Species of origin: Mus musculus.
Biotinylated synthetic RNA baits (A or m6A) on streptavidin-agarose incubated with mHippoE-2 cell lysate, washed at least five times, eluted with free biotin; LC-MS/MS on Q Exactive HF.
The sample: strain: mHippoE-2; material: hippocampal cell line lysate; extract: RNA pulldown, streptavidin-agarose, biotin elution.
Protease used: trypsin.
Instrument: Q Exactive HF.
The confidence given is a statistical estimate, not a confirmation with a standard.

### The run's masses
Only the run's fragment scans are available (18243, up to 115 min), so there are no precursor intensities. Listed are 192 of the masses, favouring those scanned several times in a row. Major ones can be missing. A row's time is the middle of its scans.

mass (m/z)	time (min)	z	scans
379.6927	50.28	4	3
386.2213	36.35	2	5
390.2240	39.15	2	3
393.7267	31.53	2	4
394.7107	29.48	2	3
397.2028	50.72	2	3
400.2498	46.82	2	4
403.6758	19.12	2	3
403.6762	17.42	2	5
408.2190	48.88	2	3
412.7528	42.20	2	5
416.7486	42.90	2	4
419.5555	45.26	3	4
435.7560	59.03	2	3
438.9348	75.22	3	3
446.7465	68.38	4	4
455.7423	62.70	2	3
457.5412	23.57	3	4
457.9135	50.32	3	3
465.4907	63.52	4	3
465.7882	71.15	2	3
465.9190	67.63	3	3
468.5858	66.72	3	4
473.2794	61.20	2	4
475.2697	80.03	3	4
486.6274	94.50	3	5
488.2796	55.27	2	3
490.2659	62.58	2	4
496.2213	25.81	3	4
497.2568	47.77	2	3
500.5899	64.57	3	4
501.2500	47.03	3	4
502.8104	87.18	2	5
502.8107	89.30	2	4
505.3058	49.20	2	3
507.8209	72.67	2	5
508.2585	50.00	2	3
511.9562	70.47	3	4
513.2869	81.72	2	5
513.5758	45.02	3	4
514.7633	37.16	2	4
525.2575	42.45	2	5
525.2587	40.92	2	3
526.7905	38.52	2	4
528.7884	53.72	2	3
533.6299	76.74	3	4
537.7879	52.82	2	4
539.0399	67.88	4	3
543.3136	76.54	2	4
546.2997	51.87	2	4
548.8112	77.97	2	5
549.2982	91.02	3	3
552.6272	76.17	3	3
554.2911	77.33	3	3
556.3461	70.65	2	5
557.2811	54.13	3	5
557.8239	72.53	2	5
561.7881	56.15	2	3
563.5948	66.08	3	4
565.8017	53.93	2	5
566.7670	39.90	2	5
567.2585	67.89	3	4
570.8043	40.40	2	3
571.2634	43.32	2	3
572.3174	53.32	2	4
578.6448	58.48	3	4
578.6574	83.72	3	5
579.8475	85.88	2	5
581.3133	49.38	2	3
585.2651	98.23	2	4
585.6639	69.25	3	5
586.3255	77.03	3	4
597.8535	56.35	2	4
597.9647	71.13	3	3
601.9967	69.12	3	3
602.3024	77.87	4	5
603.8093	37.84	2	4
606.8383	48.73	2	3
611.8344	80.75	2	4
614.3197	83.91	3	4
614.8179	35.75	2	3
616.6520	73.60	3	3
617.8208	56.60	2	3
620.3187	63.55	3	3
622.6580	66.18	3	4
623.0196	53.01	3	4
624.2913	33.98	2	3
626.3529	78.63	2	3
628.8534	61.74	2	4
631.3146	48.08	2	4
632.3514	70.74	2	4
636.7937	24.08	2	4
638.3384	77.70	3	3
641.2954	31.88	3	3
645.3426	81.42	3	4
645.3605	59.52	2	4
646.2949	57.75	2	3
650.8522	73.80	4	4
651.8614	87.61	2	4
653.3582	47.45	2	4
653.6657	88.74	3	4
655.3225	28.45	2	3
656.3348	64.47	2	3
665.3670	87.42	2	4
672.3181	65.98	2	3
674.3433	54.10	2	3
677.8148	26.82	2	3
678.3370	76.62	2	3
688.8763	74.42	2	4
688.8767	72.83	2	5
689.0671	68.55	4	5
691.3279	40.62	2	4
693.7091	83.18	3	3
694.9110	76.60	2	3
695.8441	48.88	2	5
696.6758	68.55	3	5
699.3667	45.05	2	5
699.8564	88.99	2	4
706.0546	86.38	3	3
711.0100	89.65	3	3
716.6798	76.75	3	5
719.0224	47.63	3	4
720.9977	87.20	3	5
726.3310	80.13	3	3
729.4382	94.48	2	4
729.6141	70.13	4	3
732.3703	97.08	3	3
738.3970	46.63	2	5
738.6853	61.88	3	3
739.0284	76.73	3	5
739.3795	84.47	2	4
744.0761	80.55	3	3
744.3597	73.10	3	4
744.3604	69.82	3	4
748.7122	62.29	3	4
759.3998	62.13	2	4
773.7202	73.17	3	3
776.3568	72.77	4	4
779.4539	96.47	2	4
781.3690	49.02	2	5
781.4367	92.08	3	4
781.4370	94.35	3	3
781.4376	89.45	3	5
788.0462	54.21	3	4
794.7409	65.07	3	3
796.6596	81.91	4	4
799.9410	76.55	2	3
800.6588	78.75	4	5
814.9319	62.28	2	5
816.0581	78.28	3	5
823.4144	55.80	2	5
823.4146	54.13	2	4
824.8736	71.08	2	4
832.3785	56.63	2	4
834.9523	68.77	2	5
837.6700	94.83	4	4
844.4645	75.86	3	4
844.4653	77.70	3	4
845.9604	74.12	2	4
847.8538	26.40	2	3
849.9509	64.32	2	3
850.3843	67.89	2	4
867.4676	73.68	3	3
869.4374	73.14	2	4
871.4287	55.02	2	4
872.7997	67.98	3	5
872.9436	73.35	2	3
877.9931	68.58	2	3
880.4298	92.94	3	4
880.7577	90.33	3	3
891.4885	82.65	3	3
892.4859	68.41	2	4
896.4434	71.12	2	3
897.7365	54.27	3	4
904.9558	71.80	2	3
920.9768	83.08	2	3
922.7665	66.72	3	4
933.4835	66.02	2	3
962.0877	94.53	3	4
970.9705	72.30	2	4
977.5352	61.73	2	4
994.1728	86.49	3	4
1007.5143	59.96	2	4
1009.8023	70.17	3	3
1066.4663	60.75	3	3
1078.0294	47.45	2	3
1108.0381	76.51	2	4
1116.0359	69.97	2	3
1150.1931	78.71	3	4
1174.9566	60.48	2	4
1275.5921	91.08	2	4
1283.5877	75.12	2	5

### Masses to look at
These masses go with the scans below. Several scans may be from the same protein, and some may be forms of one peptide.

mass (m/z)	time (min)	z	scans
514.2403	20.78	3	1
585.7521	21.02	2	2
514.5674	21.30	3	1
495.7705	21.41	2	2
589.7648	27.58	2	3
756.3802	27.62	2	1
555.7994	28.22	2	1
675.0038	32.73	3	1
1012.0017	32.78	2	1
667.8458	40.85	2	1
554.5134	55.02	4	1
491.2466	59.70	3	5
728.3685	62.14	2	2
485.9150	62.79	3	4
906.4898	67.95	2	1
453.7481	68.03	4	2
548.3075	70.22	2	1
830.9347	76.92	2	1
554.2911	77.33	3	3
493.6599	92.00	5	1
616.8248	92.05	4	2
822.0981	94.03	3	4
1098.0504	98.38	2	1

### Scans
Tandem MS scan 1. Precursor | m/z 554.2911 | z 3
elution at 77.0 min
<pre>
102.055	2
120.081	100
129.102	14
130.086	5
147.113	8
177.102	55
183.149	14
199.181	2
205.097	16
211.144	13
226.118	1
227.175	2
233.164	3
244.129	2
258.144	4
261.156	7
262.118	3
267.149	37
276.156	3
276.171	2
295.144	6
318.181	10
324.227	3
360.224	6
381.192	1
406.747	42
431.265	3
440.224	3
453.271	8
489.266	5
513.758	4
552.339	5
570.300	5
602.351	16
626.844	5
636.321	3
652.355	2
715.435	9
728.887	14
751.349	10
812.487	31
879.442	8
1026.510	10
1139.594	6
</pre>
Explained peaks: 147.113 = y1 +K, 276.156 = y2 +E, 636.321 = y6, 751.349 = y7 +D, 879.442 = y8 +K, 440.224 = y8++, 1026.510 = y9 +F, 513.758 = y9++, 1139.594 = y10 +L, 570.300 = y10++, 626.844 = y11++ +I, 728.887 = y13++ +GF, 205.097 = b2 +GF, 262.118 = b3 +G, 129.102 = y1-H2O, 130.086 = y1-NH3, 258.144 = y2-H2O, 177.102 = a2, 199.181 = int(IL-CO), 227.175 = int(IL), 244.129 = int(KD), 276.171 = int(FK), 318.181 = int(GFI), 431.265 = int(GFIL), 102.055 = immonium E, 120.081 = immonium F
Top hit: GFGFILFKDSSSVEK, probability 0.99
Protein: Heterogeneous nuclear ribonucleoprotein A/B (Hnrnpab, Q99020)
Probably mixed in: FFPLIEVNK (2+), giving 261.156 = y2, 295.144 = b2, 360.224 = y3, 489.266 = y4, 602.351 = y5, 715.435 = y6, 812.487 = y7

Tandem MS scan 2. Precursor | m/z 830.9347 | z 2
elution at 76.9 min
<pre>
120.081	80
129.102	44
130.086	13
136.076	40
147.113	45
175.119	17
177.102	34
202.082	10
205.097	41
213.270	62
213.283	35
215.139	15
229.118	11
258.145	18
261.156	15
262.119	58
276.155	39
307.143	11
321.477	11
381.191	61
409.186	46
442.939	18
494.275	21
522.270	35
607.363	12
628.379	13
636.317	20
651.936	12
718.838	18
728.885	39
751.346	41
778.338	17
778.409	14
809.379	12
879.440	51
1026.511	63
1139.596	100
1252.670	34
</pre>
The same neutral mass as scan 1, at another charge and at about the same time. The peaks in common include that scan's y1, y2, y6, y7, y8, y9, y10 and y13++.
Explained peaks: 147.113 = y1 +K, 276.155 = y2 +E, 636.317 = y6, 751.346 = y7 +D, 879.440 = y8 +K, 1026.511 = y9 +F, 1139.596 = y10 +L, 1252.670 = y11 +I, 728.885 = y13++ +GF, 205.097 = b2 +GF, 262.119 = b3 +G, 409.186 = b4 +F, 522.270 = b5 +I, 129.102 = y1-H2O, 130.086 = y1-NH3, 258.145 = y2-H2O, 177.102 = a2, 381.191 = a4, 494.275 = a5, 229.118 = int(VE), 120.081 = immonium F
Top hit: GFGFILFKDSSSVEK, probability 0.99
Protein: Heterogeneous nuclear ribonucleoprotein A/B (Hnrnpab, Q99020)

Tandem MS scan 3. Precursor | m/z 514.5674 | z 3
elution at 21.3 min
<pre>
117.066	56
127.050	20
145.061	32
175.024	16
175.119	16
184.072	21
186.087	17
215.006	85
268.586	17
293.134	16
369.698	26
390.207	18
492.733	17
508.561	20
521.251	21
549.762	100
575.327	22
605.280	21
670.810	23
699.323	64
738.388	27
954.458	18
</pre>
Explained peaks: 175.119 = y1 +R, 390.207 = y3 +SQ, 575.327 = y5 +GK, 738.388 = y6 +Y, 369.698 = y6++, 954.458 = y8 +TN(deam), 521.251 = y9++ +S, 549.762 = y10++ +G, 670.810 = y13++ +GGQ, 699.323 = y14++ +G, 145.061 = b2 +GS, 605.280 = y11-NH3++, 127.050 = b2-H2O, 184.072 = b3-H2O, 117.066 = a2, 508.561 = precursor-H2O+++, 186.087 = int(GQ)
Top hit: GSGGGQGSTN(deam)YGKSQR, probability 0.98
Protein: Heterogeneous nuclear ribonucleoprotein A/B (Hnrnpab, Q99020)

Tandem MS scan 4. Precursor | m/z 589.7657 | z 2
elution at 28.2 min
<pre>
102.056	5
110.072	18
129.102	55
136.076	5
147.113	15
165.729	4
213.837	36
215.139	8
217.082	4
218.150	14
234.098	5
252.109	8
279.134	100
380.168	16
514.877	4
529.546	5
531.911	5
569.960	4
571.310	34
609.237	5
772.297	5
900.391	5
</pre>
Explained peaks: 279.134 = y2 +PY, 252.109 = b3 +GGH, 380.168 = b4 +Q, 609.237 = b6 +NN(deam), 772.297 = b7 +Y, 900.391 = b8 +K, 234.098 = b3-H2O, 110.072 = immonium H, 136.076 = immonium Y
Top hit: GGHQNN(deam)YKPY, probability 0.60; or GGHQN(deam)NYKPY, probability 0.35
Protein: Heterogeneous nuclear ribonucleoprotein A/B (Hnrnpab, Q99020)

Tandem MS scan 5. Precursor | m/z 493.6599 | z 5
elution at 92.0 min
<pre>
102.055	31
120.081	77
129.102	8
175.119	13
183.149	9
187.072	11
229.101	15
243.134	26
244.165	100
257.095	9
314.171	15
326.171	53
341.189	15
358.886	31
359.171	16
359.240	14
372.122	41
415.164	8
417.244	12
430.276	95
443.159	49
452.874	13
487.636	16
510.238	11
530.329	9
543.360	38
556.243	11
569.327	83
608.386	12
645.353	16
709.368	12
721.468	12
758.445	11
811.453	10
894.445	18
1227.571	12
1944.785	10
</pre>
Explained peaks: 244.165 = y2 +PK, 569.327 = y5 +PID, 811.453 = y7 +EL, 709.368 = b5, 894.445 = b7 +GQ, 1227.571 = b10 +FGE, 129.102 = y1-H2O, 314.171 = int(IEA), 326.171 = int(PID), 102.055 = immonium E, 120.081 = immonium F
Top hit: IREYFGQFGEIEAIELPIDPK, probability 0.90
Protein: Heterogeneous nuclear ribonucleoprotein A/B (Hnrnpab, Q99020)

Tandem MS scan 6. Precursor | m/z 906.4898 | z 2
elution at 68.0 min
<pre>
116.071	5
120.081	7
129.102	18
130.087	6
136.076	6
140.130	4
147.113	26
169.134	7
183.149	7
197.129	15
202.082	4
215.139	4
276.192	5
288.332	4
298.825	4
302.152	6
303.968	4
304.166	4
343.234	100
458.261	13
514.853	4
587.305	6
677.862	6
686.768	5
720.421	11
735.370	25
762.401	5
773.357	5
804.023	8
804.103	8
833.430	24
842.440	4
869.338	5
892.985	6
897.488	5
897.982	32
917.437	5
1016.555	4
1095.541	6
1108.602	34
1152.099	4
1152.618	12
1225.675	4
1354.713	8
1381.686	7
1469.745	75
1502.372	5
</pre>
Explained peaks: 147.113 = y1 +K, 343.234 = y3 +PV, 458.261 = y4 +D, 587.305 = y5 +E, 720.421 = b6, 1225.675 = b10, 1354.713 = b11 +E, 677.862 = b11++, 1469.745 = b12 +D, 735.370 = b12++, 833.430 = b14++ +PV, 129.102 = y1-H2O, 130.087 = y1-NH3, 897.488 = precursor-H2O++, 897.982 = precursor-NH3++, 169.134 = int(PV-CO), 197.129 = int(PV), 215.139 = int(IT), 304.166 = int(GFV), 120.081 = immonium F
Top hit: RGFVFITFKEEDPVK, probability 0.90
Protein: Heterogeneous nuclear ribonucleoprotein A/B (Hnrnpab, Q99020)

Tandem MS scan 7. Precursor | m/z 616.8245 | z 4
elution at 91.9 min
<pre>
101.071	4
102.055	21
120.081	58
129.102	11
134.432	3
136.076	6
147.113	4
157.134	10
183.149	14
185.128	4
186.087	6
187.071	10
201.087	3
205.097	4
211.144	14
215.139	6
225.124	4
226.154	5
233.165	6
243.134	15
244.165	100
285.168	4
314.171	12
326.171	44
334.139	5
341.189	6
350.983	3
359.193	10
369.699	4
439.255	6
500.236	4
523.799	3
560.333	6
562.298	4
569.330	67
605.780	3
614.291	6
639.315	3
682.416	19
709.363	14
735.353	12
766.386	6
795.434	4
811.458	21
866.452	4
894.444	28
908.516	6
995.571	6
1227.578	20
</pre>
Same neutral mass as scan 5, at another charge and at about the same time. Shared peaks include scan 5's b5, b7, b10, y2, y5 and y7.
Explained peaks: 147.113 = y1 +K, 244.165 = y2 +P, 359.193 = y3 +D, 569.330 = y5 +PI, 285.168 = y5++, 682.416 = y6 +L, 811.458 = y7 +E, 995.571 = y9 +AI, 562.298 = b4, 709.363 = b5 +F, 766.386 = b6 +G, 894.444 = b7 +Q, 1227.578 = b10 +FGE, 614.291 = b10++, 735.353 = b12++ +IE, 129.102 = y1-H2O, 226.154 = y2-H2O, 605.780 = b10-NH3++, 866.452 = a7, 157.134 = int(AI-CO), 183.149 = int(LP-CO), 185.128 = int(AI), 186.087 = int(GQ), 187.071 = int(GE), 201.087 = int(EA), 205.097 = int(FG), 211.144 = int(LP), 215.139 = int(EI-CO), 225.124 = int(EI-H2O), 243.134 = int(EI), 314.171 = int(IEA), 326.171 = int(PID), 334.139 = int(FGE), 439.255 = int(LPID), 101.071 = immonium Q, 102.055 = immonium E, 120.081 = immonium F, 136.076 = immonium Y
Top hit: IREYFGQFGEIEAIELPIDPK, probability 0.99
Protein: Heterogeneous nuclear ribonucleoprotein A/B (Hnrnpab, Q99020)

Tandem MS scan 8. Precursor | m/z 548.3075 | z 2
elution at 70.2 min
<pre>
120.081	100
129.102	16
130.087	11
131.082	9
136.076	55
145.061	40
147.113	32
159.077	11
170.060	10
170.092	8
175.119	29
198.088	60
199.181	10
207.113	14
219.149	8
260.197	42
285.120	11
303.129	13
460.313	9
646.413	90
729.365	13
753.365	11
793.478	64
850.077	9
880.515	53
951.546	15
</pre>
Explained peaks: 147.113 = y1 +K, 260.197 = y2 +L, 460.313 = y4 +SL, 646.413 = y6 +VS, 793.478 = y7 +F, 880.515 = y8 +S, 951.546 = y9 +A, 145.061 = b2 +GS, 303.129 = b4 +AS, 129.102 = y1-H2O, 130.087 = y1-NH3, 198.088 = b3-H2O, 285.120 = b4-H2O, 131.082 = int(SA-CO), 159.077 = int(SA), 120.081 = immonium F
Top hit: GSASFVSSLLK, probability 0.99
Protein: CDKN2A-interacting protein (Cdkn2aip, Q8BI72)

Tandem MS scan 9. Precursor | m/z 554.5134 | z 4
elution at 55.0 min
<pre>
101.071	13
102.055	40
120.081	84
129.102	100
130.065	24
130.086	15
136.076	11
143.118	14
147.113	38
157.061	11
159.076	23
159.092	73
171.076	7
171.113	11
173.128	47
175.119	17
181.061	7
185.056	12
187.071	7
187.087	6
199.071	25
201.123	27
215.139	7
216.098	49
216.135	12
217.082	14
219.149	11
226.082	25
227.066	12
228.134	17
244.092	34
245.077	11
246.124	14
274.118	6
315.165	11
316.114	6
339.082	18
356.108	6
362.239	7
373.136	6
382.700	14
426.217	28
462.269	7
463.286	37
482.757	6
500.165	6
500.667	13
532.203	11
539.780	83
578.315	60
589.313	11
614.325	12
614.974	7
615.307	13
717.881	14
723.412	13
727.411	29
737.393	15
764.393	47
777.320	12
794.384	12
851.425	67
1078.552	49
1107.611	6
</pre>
Explained peaks: 147.113 = y1 +K, 362.239 = y3 +SK, 463.286 = y4 +T, 578.315 = y5 +D, 764.393 = y6 +W, 382.700 = y6++, 851.425 = y7 +S, 426.217 = y7++, 482.757 = y8++ +L, 1078.552 = y10 +GG, 539.780 = y10++, 589.313 = y11++ +V, 614.974 = y17+++, 244.092 = b2 +NE, 373.136 = b3 +E, 129.102 = y1-H2O, 130.086 = y1-NH3, 226.082 = b2-H2O, 227.066 = b2-NH3, 356.108 = b3-NH3, 216.098 = a2, 143.118 = int(GL-CO), 159.076 = int(DA-CO), 171.113 = int(GL), 173.128 = int(LS-CO), 187.071 = int(DA), 199.071 = int(DT-H2O), 201.123 = int(LS), 216.135 = int(SK), 217.082 = int(DT), 228.134 = int(GGL), 245.077 = int(ED), 246.124 = int(SW-CO), 274.118 = int(SW), 315.165 = int(GGLS), 316.114 = int(EDA), 102.055 = immonium E, 120.081 = immonium F, 159.092 = immonium W, 615.307 = y17+++ isotope
Top hit: NEEDAGKM(ox)FVGGLSWDTSKK, probability 0.99
Protein: Heterogeneous nuclear ribonucleoprotein A/B (Hnrnpab, Q99020)

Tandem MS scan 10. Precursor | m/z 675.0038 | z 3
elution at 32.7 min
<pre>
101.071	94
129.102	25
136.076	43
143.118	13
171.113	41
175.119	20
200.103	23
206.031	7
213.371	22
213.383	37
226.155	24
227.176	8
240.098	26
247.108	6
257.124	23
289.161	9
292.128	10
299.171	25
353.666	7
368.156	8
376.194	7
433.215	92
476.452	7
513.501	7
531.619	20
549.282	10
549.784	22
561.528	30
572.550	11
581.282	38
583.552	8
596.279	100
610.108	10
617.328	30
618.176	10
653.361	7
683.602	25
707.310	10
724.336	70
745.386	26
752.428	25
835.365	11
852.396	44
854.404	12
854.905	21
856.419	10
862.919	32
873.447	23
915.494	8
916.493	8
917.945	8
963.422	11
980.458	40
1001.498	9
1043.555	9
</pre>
Explained peaks: 175.119 = y1 +R, 289.161 = y3 +GG, 376.194 = y4 +S, 433.215 = y5 +G, 596.279 = y6 +Y, 724.336 = y7 +Q, 852.396 = y8 +Q, 980.458 = y9 +Q, 862.919 = y15++, 171.113 = b2 +VA, 299.171 = b3 +Q, 653.361 = b6 +PKE, 752.428 = b7 +V, 915.494 = b8 +Y, 1043.555 = b9 +Q, 707.310 = y7-NH3, 353.666 = y7-H2O++, 835.365 = y8-NH3, 963.422 = y9-NH3, 854.404 = y15-NH3++, 917.945 = y16-H2O++, 143.118 = a2, 200.103 = int(AQ), 226.155 = int(PK), 257.124 = int(QQ), 292.128 = int(YQ), 617.328 = int(PKEVY), 745.386 = int(PKEVYQ), 101.071 = immonium Q, 136.076 = immonium Y, 854.905 = y15-NH3++ isotope, 916.493 = b8 isotope
Top hit: VAQPKEVYQQQQYGSGGR, probability 0.99
Protein: Heterogeneous nuclear ribonucleoprotein A/B (Hnrnpab, Q99020)

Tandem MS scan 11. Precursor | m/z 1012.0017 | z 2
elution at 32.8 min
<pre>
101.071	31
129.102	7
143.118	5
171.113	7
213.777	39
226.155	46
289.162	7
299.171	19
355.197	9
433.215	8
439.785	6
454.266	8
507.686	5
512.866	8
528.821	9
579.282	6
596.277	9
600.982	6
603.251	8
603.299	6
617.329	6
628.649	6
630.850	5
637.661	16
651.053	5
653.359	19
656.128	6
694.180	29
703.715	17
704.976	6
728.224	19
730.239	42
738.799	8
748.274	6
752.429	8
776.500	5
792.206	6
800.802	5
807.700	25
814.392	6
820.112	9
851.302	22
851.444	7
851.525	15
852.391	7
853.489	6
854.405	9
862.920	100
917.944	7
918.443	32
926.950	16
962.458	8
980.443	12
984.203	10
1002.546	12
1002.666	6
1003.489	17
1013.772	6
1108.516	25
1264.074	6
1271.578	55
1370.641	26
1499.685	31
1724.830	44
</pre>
The same neutral mass as scan 10, in a different charge state and at about the same time. Shared peaks include scan 10's b6, b7, y3, y5, y6, y8, y9 and y15++.
Explained peaks: 289.162 = y3 +GGR, 433.215 = y5 +GS, 596.277 = y6 +Y, 852.391 = y8 +QQ, 980.443 = y9 +Q, 1108.516 = y10 +Q, 1271.578 = y11 +Y, 1370.641 = y12 +V, 1499.685 = y13 +E, 814.392 = y14++ +K, 1724.830 = y15 +P, 862.920 = y15++, 926.950 = y16++ +Q, 962.458 = y17++ +A, 171.113 = b2 +VA, 299.171 = b3 +Q, 653.359 = b6 +PKE, 752.429 = b7 +V, 854.405 = y15-NH3++, 917.944 = y16-H2O++, 918.443 = y16-NH3++, 143.118 = a2, 1003.489 = precursor-NH3++, 226.155 = int(PK), 355.197 = int(PKE), 454.266 = int(PKEV), 617.329 = int(PKEVY), 101.071 = immonium Q
Top hit: VAQPKEVYQQQQYGSGGR, probability 0.99
Protein: Heterogeneous nuclear ribonucleoprotein A/B (Hnrnpab, Q99020)

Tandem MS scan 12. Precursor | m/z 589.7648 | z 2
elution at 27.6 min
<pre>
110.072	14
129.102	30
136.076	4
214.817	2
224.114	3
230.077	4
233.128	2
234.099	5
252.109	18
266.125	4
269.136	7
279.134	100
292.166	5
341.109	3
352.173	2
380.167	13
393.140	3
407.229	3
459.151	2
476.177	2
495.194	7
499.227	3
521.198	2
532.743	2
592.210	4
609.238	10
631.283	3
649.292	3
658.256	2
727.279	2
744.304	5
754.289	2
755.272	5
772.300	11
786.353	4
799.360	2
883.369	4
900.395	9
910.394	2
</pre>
Explained peaks: 279.134 = y2 +PY, 407.229 = y3 +K, 799.360 = y6 +N(deam)NY, 532.743 = y8++ +HQ, 252.109 = b3 +GGH, 380.167 = b4 +Q, 495.194 = b5 +N(deam), 609.238 = b6 +N, 772.300 = b7 +Y, 900.395 = b8 +K, 499.227 = b9++ +P, 910.394 = y7-NH3, 234.099 = b3-H2O, 592.210 = b6-NH3, 754.289 = b7-H2O, 755.272 = b7-NH3, 883.369 = b8-NH3, 224.114 = a3, 352.173 = a4, 744.304 = a7, 230.077 = int(N(deam)N), 266.125 = int(HQ), 292.166 = int(YK), 393.140 = int(N(deam)NY), 521.198 = int(QN(deam)NY), 110.072 = immonium H, 136.076 = immonium Y
Top hit: GGHQN(deam)NYKPY, probability 0.90; or GGHQNN(deam)YKPY, probability 0.10
Protein: Heterogeneous nuclear ribonucleoprotein A/B (Hnrnpab, Q99020)

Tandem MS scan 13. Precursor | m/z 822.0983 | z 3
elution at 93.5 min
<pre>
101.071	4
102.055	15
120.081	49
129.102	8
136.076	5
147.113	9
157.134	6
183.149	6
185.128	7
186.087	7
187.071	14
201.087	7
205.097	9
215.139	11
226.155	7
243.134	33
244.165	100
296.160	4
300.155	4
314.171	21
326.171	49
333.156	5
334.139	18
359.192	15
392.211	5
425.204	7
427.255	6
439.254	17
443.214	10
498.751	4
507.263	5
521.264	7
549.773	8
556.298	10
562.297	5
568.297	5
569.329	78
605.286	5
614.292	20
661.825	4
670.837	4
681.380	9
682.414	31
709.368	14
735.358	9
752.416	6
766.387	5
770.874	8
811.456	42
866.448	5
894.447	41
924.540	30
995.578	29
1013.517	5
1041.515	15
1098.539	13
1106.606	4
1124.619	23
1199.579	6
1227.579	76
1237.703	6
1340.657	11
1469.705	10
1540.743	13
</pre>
Same neutral mass as scan 7, at another charge, but 2 min later. The peaks in common include scan 7's b12++, y1, y2, y3, y5, y6, y7 and y9.
Explained peaks: 147.113 = y1 +K, 244.165 = y2 +P, 359.192 = y3 +D, 569.329 = y5 +PI, 682.414 = y6 +L, 811.456 = y7 +E, 924.540 = y8 +I, 995.578 = y9 +A, 1124.619 = y10 +E, 1237.703 = y11 +I, 562.297 = b4, 709.368 = b5 +F, 766.387 = b6 +G, 894.447 = b7 +Q, 1041.515 = b8 +F, 521.264 = b8++, 1098.539 = b9 +G, 549.773 = b9++, 1227.579 = b10 +E, 614.292 = b10++, 1340.657 = b11 +I, 670.837 = b11++, 1469.705 = b12 +E, 735.358 = b12++, 1540.743 = b13 +A, 770.874 = b13++, 129.102 = y1-H2O, 226.155 = y2-H2O, 1106.606 = y10-H2O, 605.286 = b10-H2O++, 661.825 = b11-H2O++, 866.448 = a7, 1013.517 = a8, 1199.579 = a10, 157.134 = int(AI-CO), 185.128 = int(AI), 186.087 = int(GQ), 187.071 = int(GE), 201.087 = int(EA), 205.097 = int(FG), 215.139 = int(EI-CO), 243.134 = int(EI), 296.160 = int(IEA-H2O), 300.155 = int(GEI), 314.171 = int(IEA), 326.171 = int(PID), 333.156 = int(FGQ), 334.139 = int(FGE), 427.255 = int(IEAI), 439.254 = int(LPID), 443.214 = int(EIEA), 101.071 = immonium Q, 102.055 = immonium E, 120.081 = immonium F, 136.076 = immonium Y
Top hit: IREYFGQFGEIEAIELPIDPK, probability 0.99
Protein: Heterogeneous nuclear ribonucleoprotein A/B (Hnrnpab, Q99020)

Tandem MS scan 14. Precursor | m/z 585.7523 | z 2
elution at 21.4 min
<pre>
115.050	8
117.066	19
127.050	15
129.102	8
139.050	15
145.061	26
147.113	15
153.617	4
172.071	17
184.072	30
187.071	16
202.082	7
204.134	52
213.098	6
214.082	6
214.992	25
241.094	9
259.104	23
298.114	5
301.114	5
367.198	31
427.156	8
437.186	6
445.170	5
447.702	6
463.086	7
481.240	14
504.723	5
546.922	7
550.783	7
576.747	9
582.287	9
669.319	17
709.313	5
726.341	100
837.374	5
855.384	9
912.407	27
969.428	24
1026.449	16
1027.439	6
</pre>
Compared with scan 3, the neutral mass is about 371.19 Da lighter. Recurring here: scan 3's b2. Shifted by that mass: scan 3's y5 to 204.134 (y2 here), y6 to 367.198 (y3 here).
Explained peaks: 147.113 = y1 +K, 204.134 = y2 +G, 367.198 = y3 +Y, 481.240 = y4 +N, 582.287 = y5 +T, 669.319 = y6 +S, 726.341 = y7 +G, 855.384 = y8 +Q(deam), 912.407 = y9 +G, 969.428 = y10 +G, 1026.449 = y11 +G, 145.061 = b2 +GS, 202.082 = b3 +G, 259.104 = b4 +G, 445.170 = b6 +GQ(deam), 129.102 = y1-H2O, 709.313 = y7-NH3, 837.374 = y8-H2O, 447.702 = y9-H2O++, 504.723 = y11-H2O++, 127.050 = b2-H2O, 184.072 = b3-H2O, 241.094 = b4-H2O, 298.114 = b5-H2O, 427.156 = b6-H2O, 117.066 = a2, 576.747 = precursor-H2O++, 115.050 = int(GG), 172.071 = int(GGG), 187.071 = int(GQ(deam)), 301.114 = int(GGGQ(deam))
Top hit: GSGGGQ(deam)GSTNYGK, probability 0.99
Protein: Heterogeneous nuclear ribonucleoprotein A/B (Hnrnpab, Q99020)

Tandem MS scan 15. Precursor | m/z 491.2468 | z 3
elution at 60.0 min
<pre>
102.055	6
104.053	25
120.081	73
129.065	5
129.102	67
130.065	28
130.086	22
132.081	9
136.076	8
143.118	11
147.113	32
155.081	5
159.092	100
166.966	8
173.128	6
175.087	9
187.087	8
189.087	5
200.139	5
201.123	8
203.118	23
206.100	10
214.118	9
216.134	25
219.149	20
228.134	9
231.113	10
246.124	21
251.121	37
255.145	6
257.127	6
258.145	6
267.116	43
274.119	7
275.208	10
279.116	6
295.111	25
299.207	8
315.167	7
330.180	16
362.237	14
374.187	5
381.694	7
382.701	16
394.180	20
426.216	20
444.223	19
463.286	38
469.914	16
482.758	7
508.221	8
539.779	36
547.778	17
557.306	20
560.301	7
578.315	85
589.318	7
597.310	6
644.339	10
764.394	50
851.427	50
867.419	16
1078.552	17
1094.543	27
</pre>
Relative to scan 9, this peptide measures about 743.31 Da lighter. The peaks in common include that scan's y6, y6++, y7, y7++, y8++, y10, y10++ and y11++.
Explained peaks: 147.113 = y1 +K, 275.208 = y2 +K, 362.237 = y3 +S, 463.286 = y4 +T, 578.315 = y5 +D, 764.394 = y6 +W, 382.701 = y6++, 851.427 = y7 +S, 426.216 = y7++, 482.758 = y8++ +L, 1078.552 = y10 +GG, 539.779 = y10++, 589.318 = y11++ +V, 295.111 = b2 +M(ox)F, 394.180 = b3 +V, 508.221 = b5 +GG, 129.102 = y1-H2O, 130.086 = y1-NH3, 560.301 = y5-H2O, 374.187 = y6-NH3++, 231.113 = b2-CH4SO, 330.180 = b3-CH4SO, 444.223 = b5-CH4SO, 557.306 = b6-CH4SO, 644.339 = b7-CH4SO, 267.116 = a2, 469.914 = precursor-CH4SO+++, 173.128 = int(LS-CO), 189.087 = int(TS), 201.123 = int(LS), 214.118 = int(VGG), 216.134 = int(SK), 228.134 = int(GGL), 246.124 = int(SW-CO), 258.145 = int(GLS), 274.119 = int(SW), 315.167 = int(GGLS), 104.053 = immonium M, 120.081 = immonium F, 159.092 = immonium W
Top hit: M(ox)FVGGLSWDTSKK, probability 0.99
Protein: Heterogeneous nuclear ribonucleoprotein A/B (Hnrnpab, Q99020)

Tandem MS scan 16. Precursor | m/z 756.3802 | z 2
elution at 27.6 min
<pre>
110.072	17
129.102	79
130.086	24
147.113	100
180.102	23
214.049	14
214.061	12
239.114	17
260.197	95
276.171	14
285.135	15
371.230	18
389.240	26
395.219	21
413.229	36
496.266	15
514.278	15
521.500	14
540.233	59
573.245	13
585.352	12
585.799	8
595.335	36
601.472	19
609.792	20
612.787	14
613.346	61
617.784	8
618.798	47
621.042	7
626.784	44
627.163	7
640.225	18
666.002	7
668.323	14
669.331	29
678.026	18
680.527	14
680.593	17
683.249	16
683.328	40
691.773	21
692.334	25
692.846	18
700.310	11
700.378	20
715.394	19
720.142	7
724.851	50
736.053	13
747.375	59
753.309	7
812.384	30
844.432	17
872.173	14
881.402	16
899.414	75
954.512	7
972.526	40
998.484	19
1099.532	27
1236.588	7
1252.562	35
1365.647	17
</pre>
Explained peaks: 147.113 = y1 +K, 260.197 = y2 +I, 389.240 = y3 +E, 540.233 = y4 +C(triox), 668.323 = y5 +K, 812.384 = y7 +GS, 899.414 = y8 +S, 998.484 = y9 +V, 1099.532 = y10 +T, 1236.588 = y11 +H, 618.798 = y11++, 692.334 = y12++ +F, 276.171 = b2 +KF, 413.229 = b3 +H, 514.278 = b4 +T, 613.346 = b5 +V, 700.378 = b6 +S, 844.432 = b8 +GS, 972.526 = b9 +K, 1252.562 = b11 +C(triox)E, 626.784 = b11++, 1365.647 = b12 +I, 683.328 = b12++, 129.102 = y1-H2O, 130.086 = y1-NH3, 371.230 = y3-H2O, 881.402 = y8-H2O, 609.792 = y11-H2O++, 395.219 = b3-H2O, 496.266 = b4-H2O, 595.335 = b5-H2O, 954.512 = b9-H2O, 617.784 = b11-H2O++, 585.352 = a5, 747.375 = precursor-H2O++, 239.114 = int(HT), 285.135 = int(FH), 110.072 = immonium H
Top hit: KFHTVSGSKC(triox)EIK, probability 0.90
Protein: Heterogeneous nuclear ribonucleoprotein A/B (Hnrnpab, Q99020)

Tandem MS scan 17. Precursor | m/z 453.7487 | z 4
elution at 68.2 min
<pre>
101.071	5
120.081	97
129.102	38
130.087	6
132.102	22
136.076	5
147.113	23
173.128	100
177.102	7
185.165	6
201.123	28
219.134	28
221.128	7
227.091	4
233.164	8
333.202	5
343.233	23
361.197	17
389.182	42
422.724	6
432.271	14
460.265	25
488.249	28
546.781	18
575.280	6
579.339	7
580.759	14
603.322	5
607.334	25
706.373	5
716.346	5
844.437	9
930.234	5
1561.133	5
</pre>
Explained peaks: 147.113 = y1 +K, 343.233 = y3 +PV, 716.346 = y6 +EED, 844.437 = y7 +K, 422.724 = y7++, 546.781 = y9++ +TF, 603.322 = y10++ +I, 361.197 = b3 +RGF, 460.265 = b4 +V, 607.334 = b5 +F, 129.102 = y1-H2O, 130.087 = y1-NH3, 333.202 = a3, 432.271 = a4, 579.339 = a5, 120.081 = immonium F
Top hit: RGFVFITFKEEDPVK, probability 0.99
Protein: Heterogeneous nuclear ribonucleoprotein A/B (Hnrnpab, Q99020)

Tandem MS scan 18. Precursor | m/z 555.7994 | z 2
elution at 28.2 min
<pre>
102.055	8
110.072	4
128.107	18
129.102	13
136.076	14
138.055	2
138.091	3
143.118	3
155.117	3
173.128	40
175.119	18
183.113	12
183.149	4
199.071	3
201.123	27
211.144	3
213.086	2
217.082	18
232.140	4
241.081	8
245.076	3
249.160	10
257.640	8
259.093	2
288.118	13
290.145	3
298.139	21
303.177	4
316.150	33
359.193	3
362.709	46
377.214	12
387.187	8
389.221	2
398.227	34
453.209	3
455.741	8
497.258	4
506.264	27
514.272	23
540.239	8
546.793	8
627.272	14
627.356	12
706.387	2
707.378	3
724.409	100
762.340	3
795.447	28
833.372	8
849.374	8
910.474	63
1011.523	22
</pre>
Explained peaks: 175.119 = y1 +R, 377.214 = y3 +TT, 514.272 = y4 +H, 627.356 = y5 +I, 724.409 = y6 +P, 362.709 = y6++, 795.447 = y7 +A, 398.227 = y7++, 910.474 = y8 +D, 455.741 = y8++, 1011.523 = y9 +T, 506.264 = y9++, 201.123 = b2 +VT, 316.150 = b3 +D, 387.187 = b4 +A, 707.378 = y6-NH3, 389.221 = y7-H2O++, 497.258 = y9-H2O++, 183.113 = b2-H2O, 298.139 = b3-H2O, 173.128 = a2, 359.193 = a4, 546.793 = precursor-H2O++, 183.149 = int(PI-CO), 199.071 = int(TD-H2O), 211.144 = int(PI), 217.082 = int(TD), 288.118 = int(TDA), 110.072 = immonium H
Top hit: VTDAPIHTTR, probability 0.99
Protein: CDKN2A-interacting protein (Cdkn2aip, Q8BI72)

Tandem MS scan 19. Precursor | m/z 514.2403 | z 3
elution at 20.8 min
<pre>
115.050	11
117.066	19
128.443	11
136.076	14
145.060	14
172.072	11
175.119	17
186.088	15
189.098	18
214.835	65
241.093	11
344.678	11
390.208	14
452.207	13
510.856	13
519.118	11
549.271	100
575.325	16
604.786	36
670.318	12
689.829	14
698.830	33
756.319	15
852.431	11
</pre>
Compared with scan 3, this peptide measures about 0.98 Da lighter. Shared peaks include scan 3's b2, y1, y3 and y5. Moved by the same mass, divided by the ion's charge: that scan's y10++ to 549.271, y13++ to 670.318, y14++ to 698.830.
Explained peaks: 175.119 = y1 +R, 390.208 = y3 +SQ, 575.325 = y5 +GK, 852.431 = y7 +NY, 549.271 = y10++ +GST, 670.318 = y13++ +GGQ, 698.830 = y14++ +G, 145.060 = b2 +GS, 604.786 = y11-NH3++, 689.829 = y14-H2O++, 241.093 = b4-H2O, 117.066 = a2, 115.050 = int(GG), 172.072 = int(GGG), 186.088 = int(GQ), 136.076 = immonium Y
Top hit: GSGGGQGSTNYGKSQR, probability 0.90
Protein: Heterogeneous nuclear ribonucleoprotein A/B (Hnrnpab, Q99020)

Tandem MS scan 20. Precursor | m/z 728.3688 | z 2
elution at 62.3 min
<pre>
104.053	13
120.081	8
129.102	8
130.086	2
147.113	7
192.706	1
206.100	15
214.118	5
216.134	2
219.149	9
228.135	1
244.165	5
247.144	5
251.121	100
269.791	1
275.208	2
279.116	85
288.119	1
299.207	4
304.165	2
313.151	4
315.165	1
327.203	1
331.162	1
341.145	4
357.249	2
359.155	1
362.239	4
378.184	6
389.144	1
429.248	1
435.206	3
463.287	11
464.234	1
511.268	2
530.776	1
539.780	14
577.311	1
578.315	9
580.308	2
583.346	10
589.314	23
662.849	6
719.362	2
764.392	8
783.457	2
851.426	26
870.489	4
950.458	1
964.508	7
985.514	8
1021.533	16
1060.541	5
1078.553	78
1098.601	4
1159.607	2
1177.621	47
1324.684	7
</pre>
Compared with scan 15, this peptide measures about 16.00 Da lighter. Shared peaks include scan 15's y3, y4, y5, y6, y7, y10, y10++ and y11++. Moved by the same mass: that scan's b2 to 279.116, b3 to 378.184.
Explained peaks: 147.113 = y1 +K, 275.208 = y2 +K, 362.239 = y3 +S, 463.287 = y4 +T, 578.315 = y5 +D, 764.392 = y6 +W, 851.426 = y7 +S, 964.508 = y8 +L, 1021.533 = y9 +G, 511.268 = y9++, 1078.553 = y10 +G, 539.780 = y10++, 1177.621 = y11 +V, 589.314 = y11++, 1324.684 = y12 +F, 662.849 = y12++, 279.116 = b2 +MF, 378.184 = b3 +V, 435.206 = b4 +G, 129.102 = y1-H2O, 130.086 = y1-NH3, 1060.541 = y10-H2O, 530.776 = y10-H2O++, 1159.607 = y11-H2O, 580.308 = y11-H2O++, 251.121 = a2, 719.362 = precursor-H2O++, 214.118 = int(VGG), 216.134 = int(SK), 219.149 = int(FV-CO), 228.135 = int(GGL), 247.144 = int(FV), 304.165 = int(FVG), 315.165 = int(GGLS), 327.203 = int(VGGL), 389.144 = int(SWD), 104.053 = immonium M, 120.081 = immonium F
Top hit: MFVGGLSWDTSKK, probability 0.99
Protein: Heterogeneous nuclear ribonucleoprotein A/B (Hnrnpab, Q99020)

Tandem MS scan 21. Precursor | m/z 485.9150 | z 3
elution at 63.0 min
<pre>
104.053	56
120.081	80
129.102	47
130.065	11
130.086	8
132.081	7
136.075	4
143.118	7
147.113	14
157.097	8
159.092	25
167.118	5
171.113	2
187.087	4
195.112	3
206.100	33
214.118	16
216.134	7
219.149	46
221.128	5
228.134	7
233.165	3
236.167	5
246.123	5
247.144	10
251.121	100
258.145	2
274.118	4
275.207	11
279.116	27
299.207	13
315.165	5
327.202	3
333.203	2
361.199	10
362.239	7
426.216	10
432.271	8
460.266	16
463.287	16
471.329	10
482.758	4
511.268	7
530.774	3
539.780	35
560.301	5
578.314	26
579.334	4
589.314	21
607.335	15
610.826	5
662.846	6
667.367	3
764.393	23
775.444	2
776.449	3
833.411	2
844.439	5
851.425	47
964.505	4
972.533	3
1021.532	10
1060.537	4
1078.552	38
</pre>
Same neutral mass as scan 20, in a different charge state. Shared peaks include that scan's y7, y8, y9, y9++, y10, y10++, y11++ and y12++.
Explained peaks: 147.113 = y1 +K, 275.207 = y2 +K, 362.239 = y3 +S, 463.287 = y4 +T, 578.314 = y5 +D, 764.393 = y6 +W, 851.425 = y7 +S, 426.216 = y7++, 964.505 = y8 +L, 482.758 = y8++, 1021.532 = y9 +G, 511.268 = y9++, 1078.552 = y10 +G, 539.780 = y10++, 589.314 = y11++ +V, 662.846 = y12++ +F, 279.116 = b2 +MF, 129.102 = y1-H2O, 130.086 = y1-NH3, 560.301 = y5-H2O, 833.411 = y7-H2O, 1060.537 = y10-H2O, 530.774 = y10-H2O++, 251.121 = a2, 143.118 = int(GL-CO), 157.097 = int(VG), 171.113 = int(GL), 214.118 = int(VGG), 216.134 = int(SK), 219.149 = int(FV-CO), 228.134 = int(GGL), 246.123 = int(SW-CO), 247.144 = int(FV), 258.145 = int(GLS), 274.118 = int(SW), 315.165 = int(GGLS), 327.202 = int(VGGL), 104.053 = immonium M, 120.081 = immonium F, 159.092 = immonium W
Top hit: MFVGGLSWDTSKK, probability 0.99
Protein: Heterogeneous nuclear ribonucleoprotein A/B (Hnrnpab, Q99020)

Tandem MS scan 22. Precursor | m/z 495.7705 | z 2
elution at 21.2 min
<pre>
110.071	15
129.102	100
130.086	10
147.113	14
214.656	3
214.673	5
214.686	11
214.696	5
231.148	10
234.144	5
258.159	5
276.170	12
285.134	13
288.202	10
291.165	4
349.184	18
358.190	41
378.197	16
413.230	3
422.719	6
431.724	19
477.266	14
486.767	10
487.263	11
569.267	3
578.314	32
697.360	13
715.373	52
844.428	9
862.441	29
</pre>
Relative to scan 16, this peptide measures about 521.22 Da lighter. The peaks in common include that scan's b2, b3, b8 and y1. Moved by the same mass, divided by the ion's charge: that scan's b12++ to 422.719 (b8++ here), y7 to 291.165 (y3 here), y8 to 378.197 (y4 here), y9 to 477.266 (y5 here), y10 to 578.314 (y6 here).
Explained peaks: 147.113 = y1 +K, 234.144 = y2 +S, 291.165 = y3 +G, 378.197 = y4 +S, 477.266 = y5 +V, 578.314 = y6 +T, 715.373 = y7 +H, 358.190 = y7++, 862.441 = y8 +F, 431.724 = y8++, 276.170 = b2 +KF, 413.230 = b3 +H, 844.428 = b8, 422.719 = b8++, 129.102 = y1-H2O, 130.086 = y1-NH3, 697.360 = y7-H2O, 349.184 = y7-H2O++, 258.159 = b2-H2O, 486.767 = precursor-H2O++, 285.134 = int(FH), 110.071 = immonium H
Top hit: KFHTVSGSK, probability 0.99
Protein: Heterogeneous nuclear ribonucleoprotein A/B (Hnrnpab, Q99020)

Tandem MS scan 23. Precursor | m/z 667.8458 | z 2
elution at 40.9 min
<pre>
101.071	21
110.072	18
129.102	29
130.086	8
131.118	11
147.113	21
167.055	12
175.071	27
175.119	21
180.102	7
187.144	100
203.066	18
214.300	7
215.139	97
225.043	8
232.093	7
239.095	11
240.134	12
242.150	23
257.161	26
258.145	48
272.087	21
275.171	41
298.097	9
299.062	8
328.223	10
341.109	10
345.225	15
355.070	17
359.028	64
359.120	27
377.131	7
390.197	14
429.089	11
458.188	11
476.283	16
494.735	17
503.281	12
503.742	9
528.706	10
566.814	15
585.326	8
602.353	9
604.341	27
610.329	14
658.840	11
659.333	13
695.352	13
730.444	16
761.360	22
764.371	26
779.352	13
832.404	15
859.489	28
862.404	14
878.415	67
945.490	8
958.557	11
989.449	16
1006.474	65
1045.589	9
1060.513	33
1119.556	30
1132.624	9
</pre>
Explained peaks: 147.113 = y1 +K, 275.171 = y2 +Q, 390.197 = y3 +D, 503.281 = y4 +L, 602.353 = y5 +V, 730.444 = y6 +K, 859.489 = y7 +E, 958.557 = y8 +V, 1045.589 = y9 +S, 1132.624 = y10 +S, 566.814 = y10++, 610.329 = y11++ +S, 203.066 = b2 +DS, 377.131 = b4 +SS, 832.404 = b8, 945.490 = b9 +L, 1060.513 = b10 +D, 129.102 = y1-H2O, 130.086 = y1-NH3, 257.161 = y2-H2O, 258.145 = y2-NH3, 585.326 = y5-NH3, 272.087 = b3-H2O, 359.120 = b4-H2O, 458.188 = b5-H2O, 175.071 = a2, 658.840 = precursor-H2O++, 659.333 = precursor-NH3++, 101.071 = immonium Q
Top hit: DSSSVEKVLDQK, probability 0.99
Protein: Heterogeneous nuclear ribonucleoprotein A/B (Hnrnpab, Q99020)

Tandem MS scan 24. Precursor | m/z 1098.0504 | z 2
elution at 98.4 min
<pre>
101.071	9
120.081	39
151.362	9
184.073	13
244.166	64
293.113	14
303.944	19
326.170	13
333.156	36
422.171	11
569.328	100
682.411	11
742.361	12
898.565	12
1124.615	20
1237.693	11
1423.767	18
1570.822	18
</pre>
Against scan 7, the neutral mass is about 269.18 Da lighter. The peaks in common include scan 7's y2, y5 and y6. Moved by the same mass: that scan's b4 to 293.113 (b2 here).
Explained peaks: 244.166 = y2 +PK, 569.328 = y5 +PID, 682.411 = y6 +L, 1124.615 = y10, 1237.693 = y11 +I, 1423.767 = y13 +GE, 1570.822 = y14 +F, 293.113 = b2 +EY, 422.171 = b3-H2O, 326.170 = int(PID), 333.156 = int(FGQ), 101.071 = immonium Q, 120.081 = immonium F
Top hit: EYFGQFGEIEAIELPIDPK, probability 0.90
Protein: Heterogeneous nuclear ribonucleoprotein A/B (Hnrnpab, Q99020)

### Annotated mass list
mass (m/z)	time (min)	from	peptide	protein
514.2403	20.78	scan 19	GSGGGQGSTNYGKSQR	Hnrnpab
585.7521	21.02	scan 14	GSGGGQ(deam)GSTNYGK	Hnrnpab
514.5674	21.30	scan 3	GSGGGQGSTN(deam)YGKSQR	Hnrnpab
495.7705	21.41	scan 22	KFHTVSGSK	Hnrnpab
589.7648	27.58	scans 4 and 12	GGHQN(deam)NYKPY (site uncertain)	Hnrnpab
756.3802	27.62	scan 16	KFHTVSGSKC(triox)EIK	Hnrnpab
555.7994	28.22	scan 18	VTDAPIHTTR	Cdkn2aip
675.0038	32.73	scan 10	VAQPKEVYQQQQYGSGGR	Hnrnpab
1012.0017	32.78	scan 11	VAQPKEVYQQQQYGSGGR	Hnrnpab
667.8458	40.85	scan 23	DSSSVEKVLDQK	Hnrnpab
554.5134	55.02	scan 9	NEEDAGKM(ox)FVGGLSWDTSKK	Hnrnpab
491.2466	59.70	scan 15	M(ox)FVGGLSWDTSKK	Hnrnpab
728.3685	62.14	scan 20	MFVGGLSWDTSKK	Hnrnpab
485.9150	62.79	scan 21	MFVGGLSWDTSKK	Hnrnpab
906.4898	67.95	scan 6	RGFVFITFKEEDPVK	Hnrnpab
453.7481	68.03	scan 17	RGFVFITFKEEDPVK	Hnrnpab
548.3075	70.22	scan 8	GSASFVSSLLK	Cdkn2aip
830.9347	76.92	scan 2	GFGFILFKDSSSVEK	Hnrnpab
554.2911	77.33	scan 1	GFGFILFKDSSSVEK	Hnrnpab
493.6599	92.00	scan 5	IREYFGQFGEIEAIELPIDPK	Hnrnpab
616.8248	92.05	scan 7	IREYFGQFGEIEAIELPIDPK	Hnrnpab
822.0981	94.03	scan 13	IREYFGQFGEIEAIELPIDPK	Hnrnpab
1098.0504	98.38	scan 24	EYFGQFGEIEAIELPIDPK	Hnrnpab

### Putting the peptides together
- Scans 1, 2, 3, 4, 5, 6, 7, 9, 10, 11, 12, 13, 14, 15, 16, 17, 19, 20, 21, 22, 23 and 24: 13 peptides of Heterogeneous nuclear ribonucleoprotein A/B (Hnrnpab, Q99020). These scans cover residues 70-89, 117-136, 175-195, 200-214, 220-250, 259-274 and 276-285 of its 285 residues.
- Scans 8 and 18: 2 peptides of CDKN2A-interacting protein (Cdkn2aip, Q8BI72). These scans cover residues 102-111 and 233-243 of its 563 residues.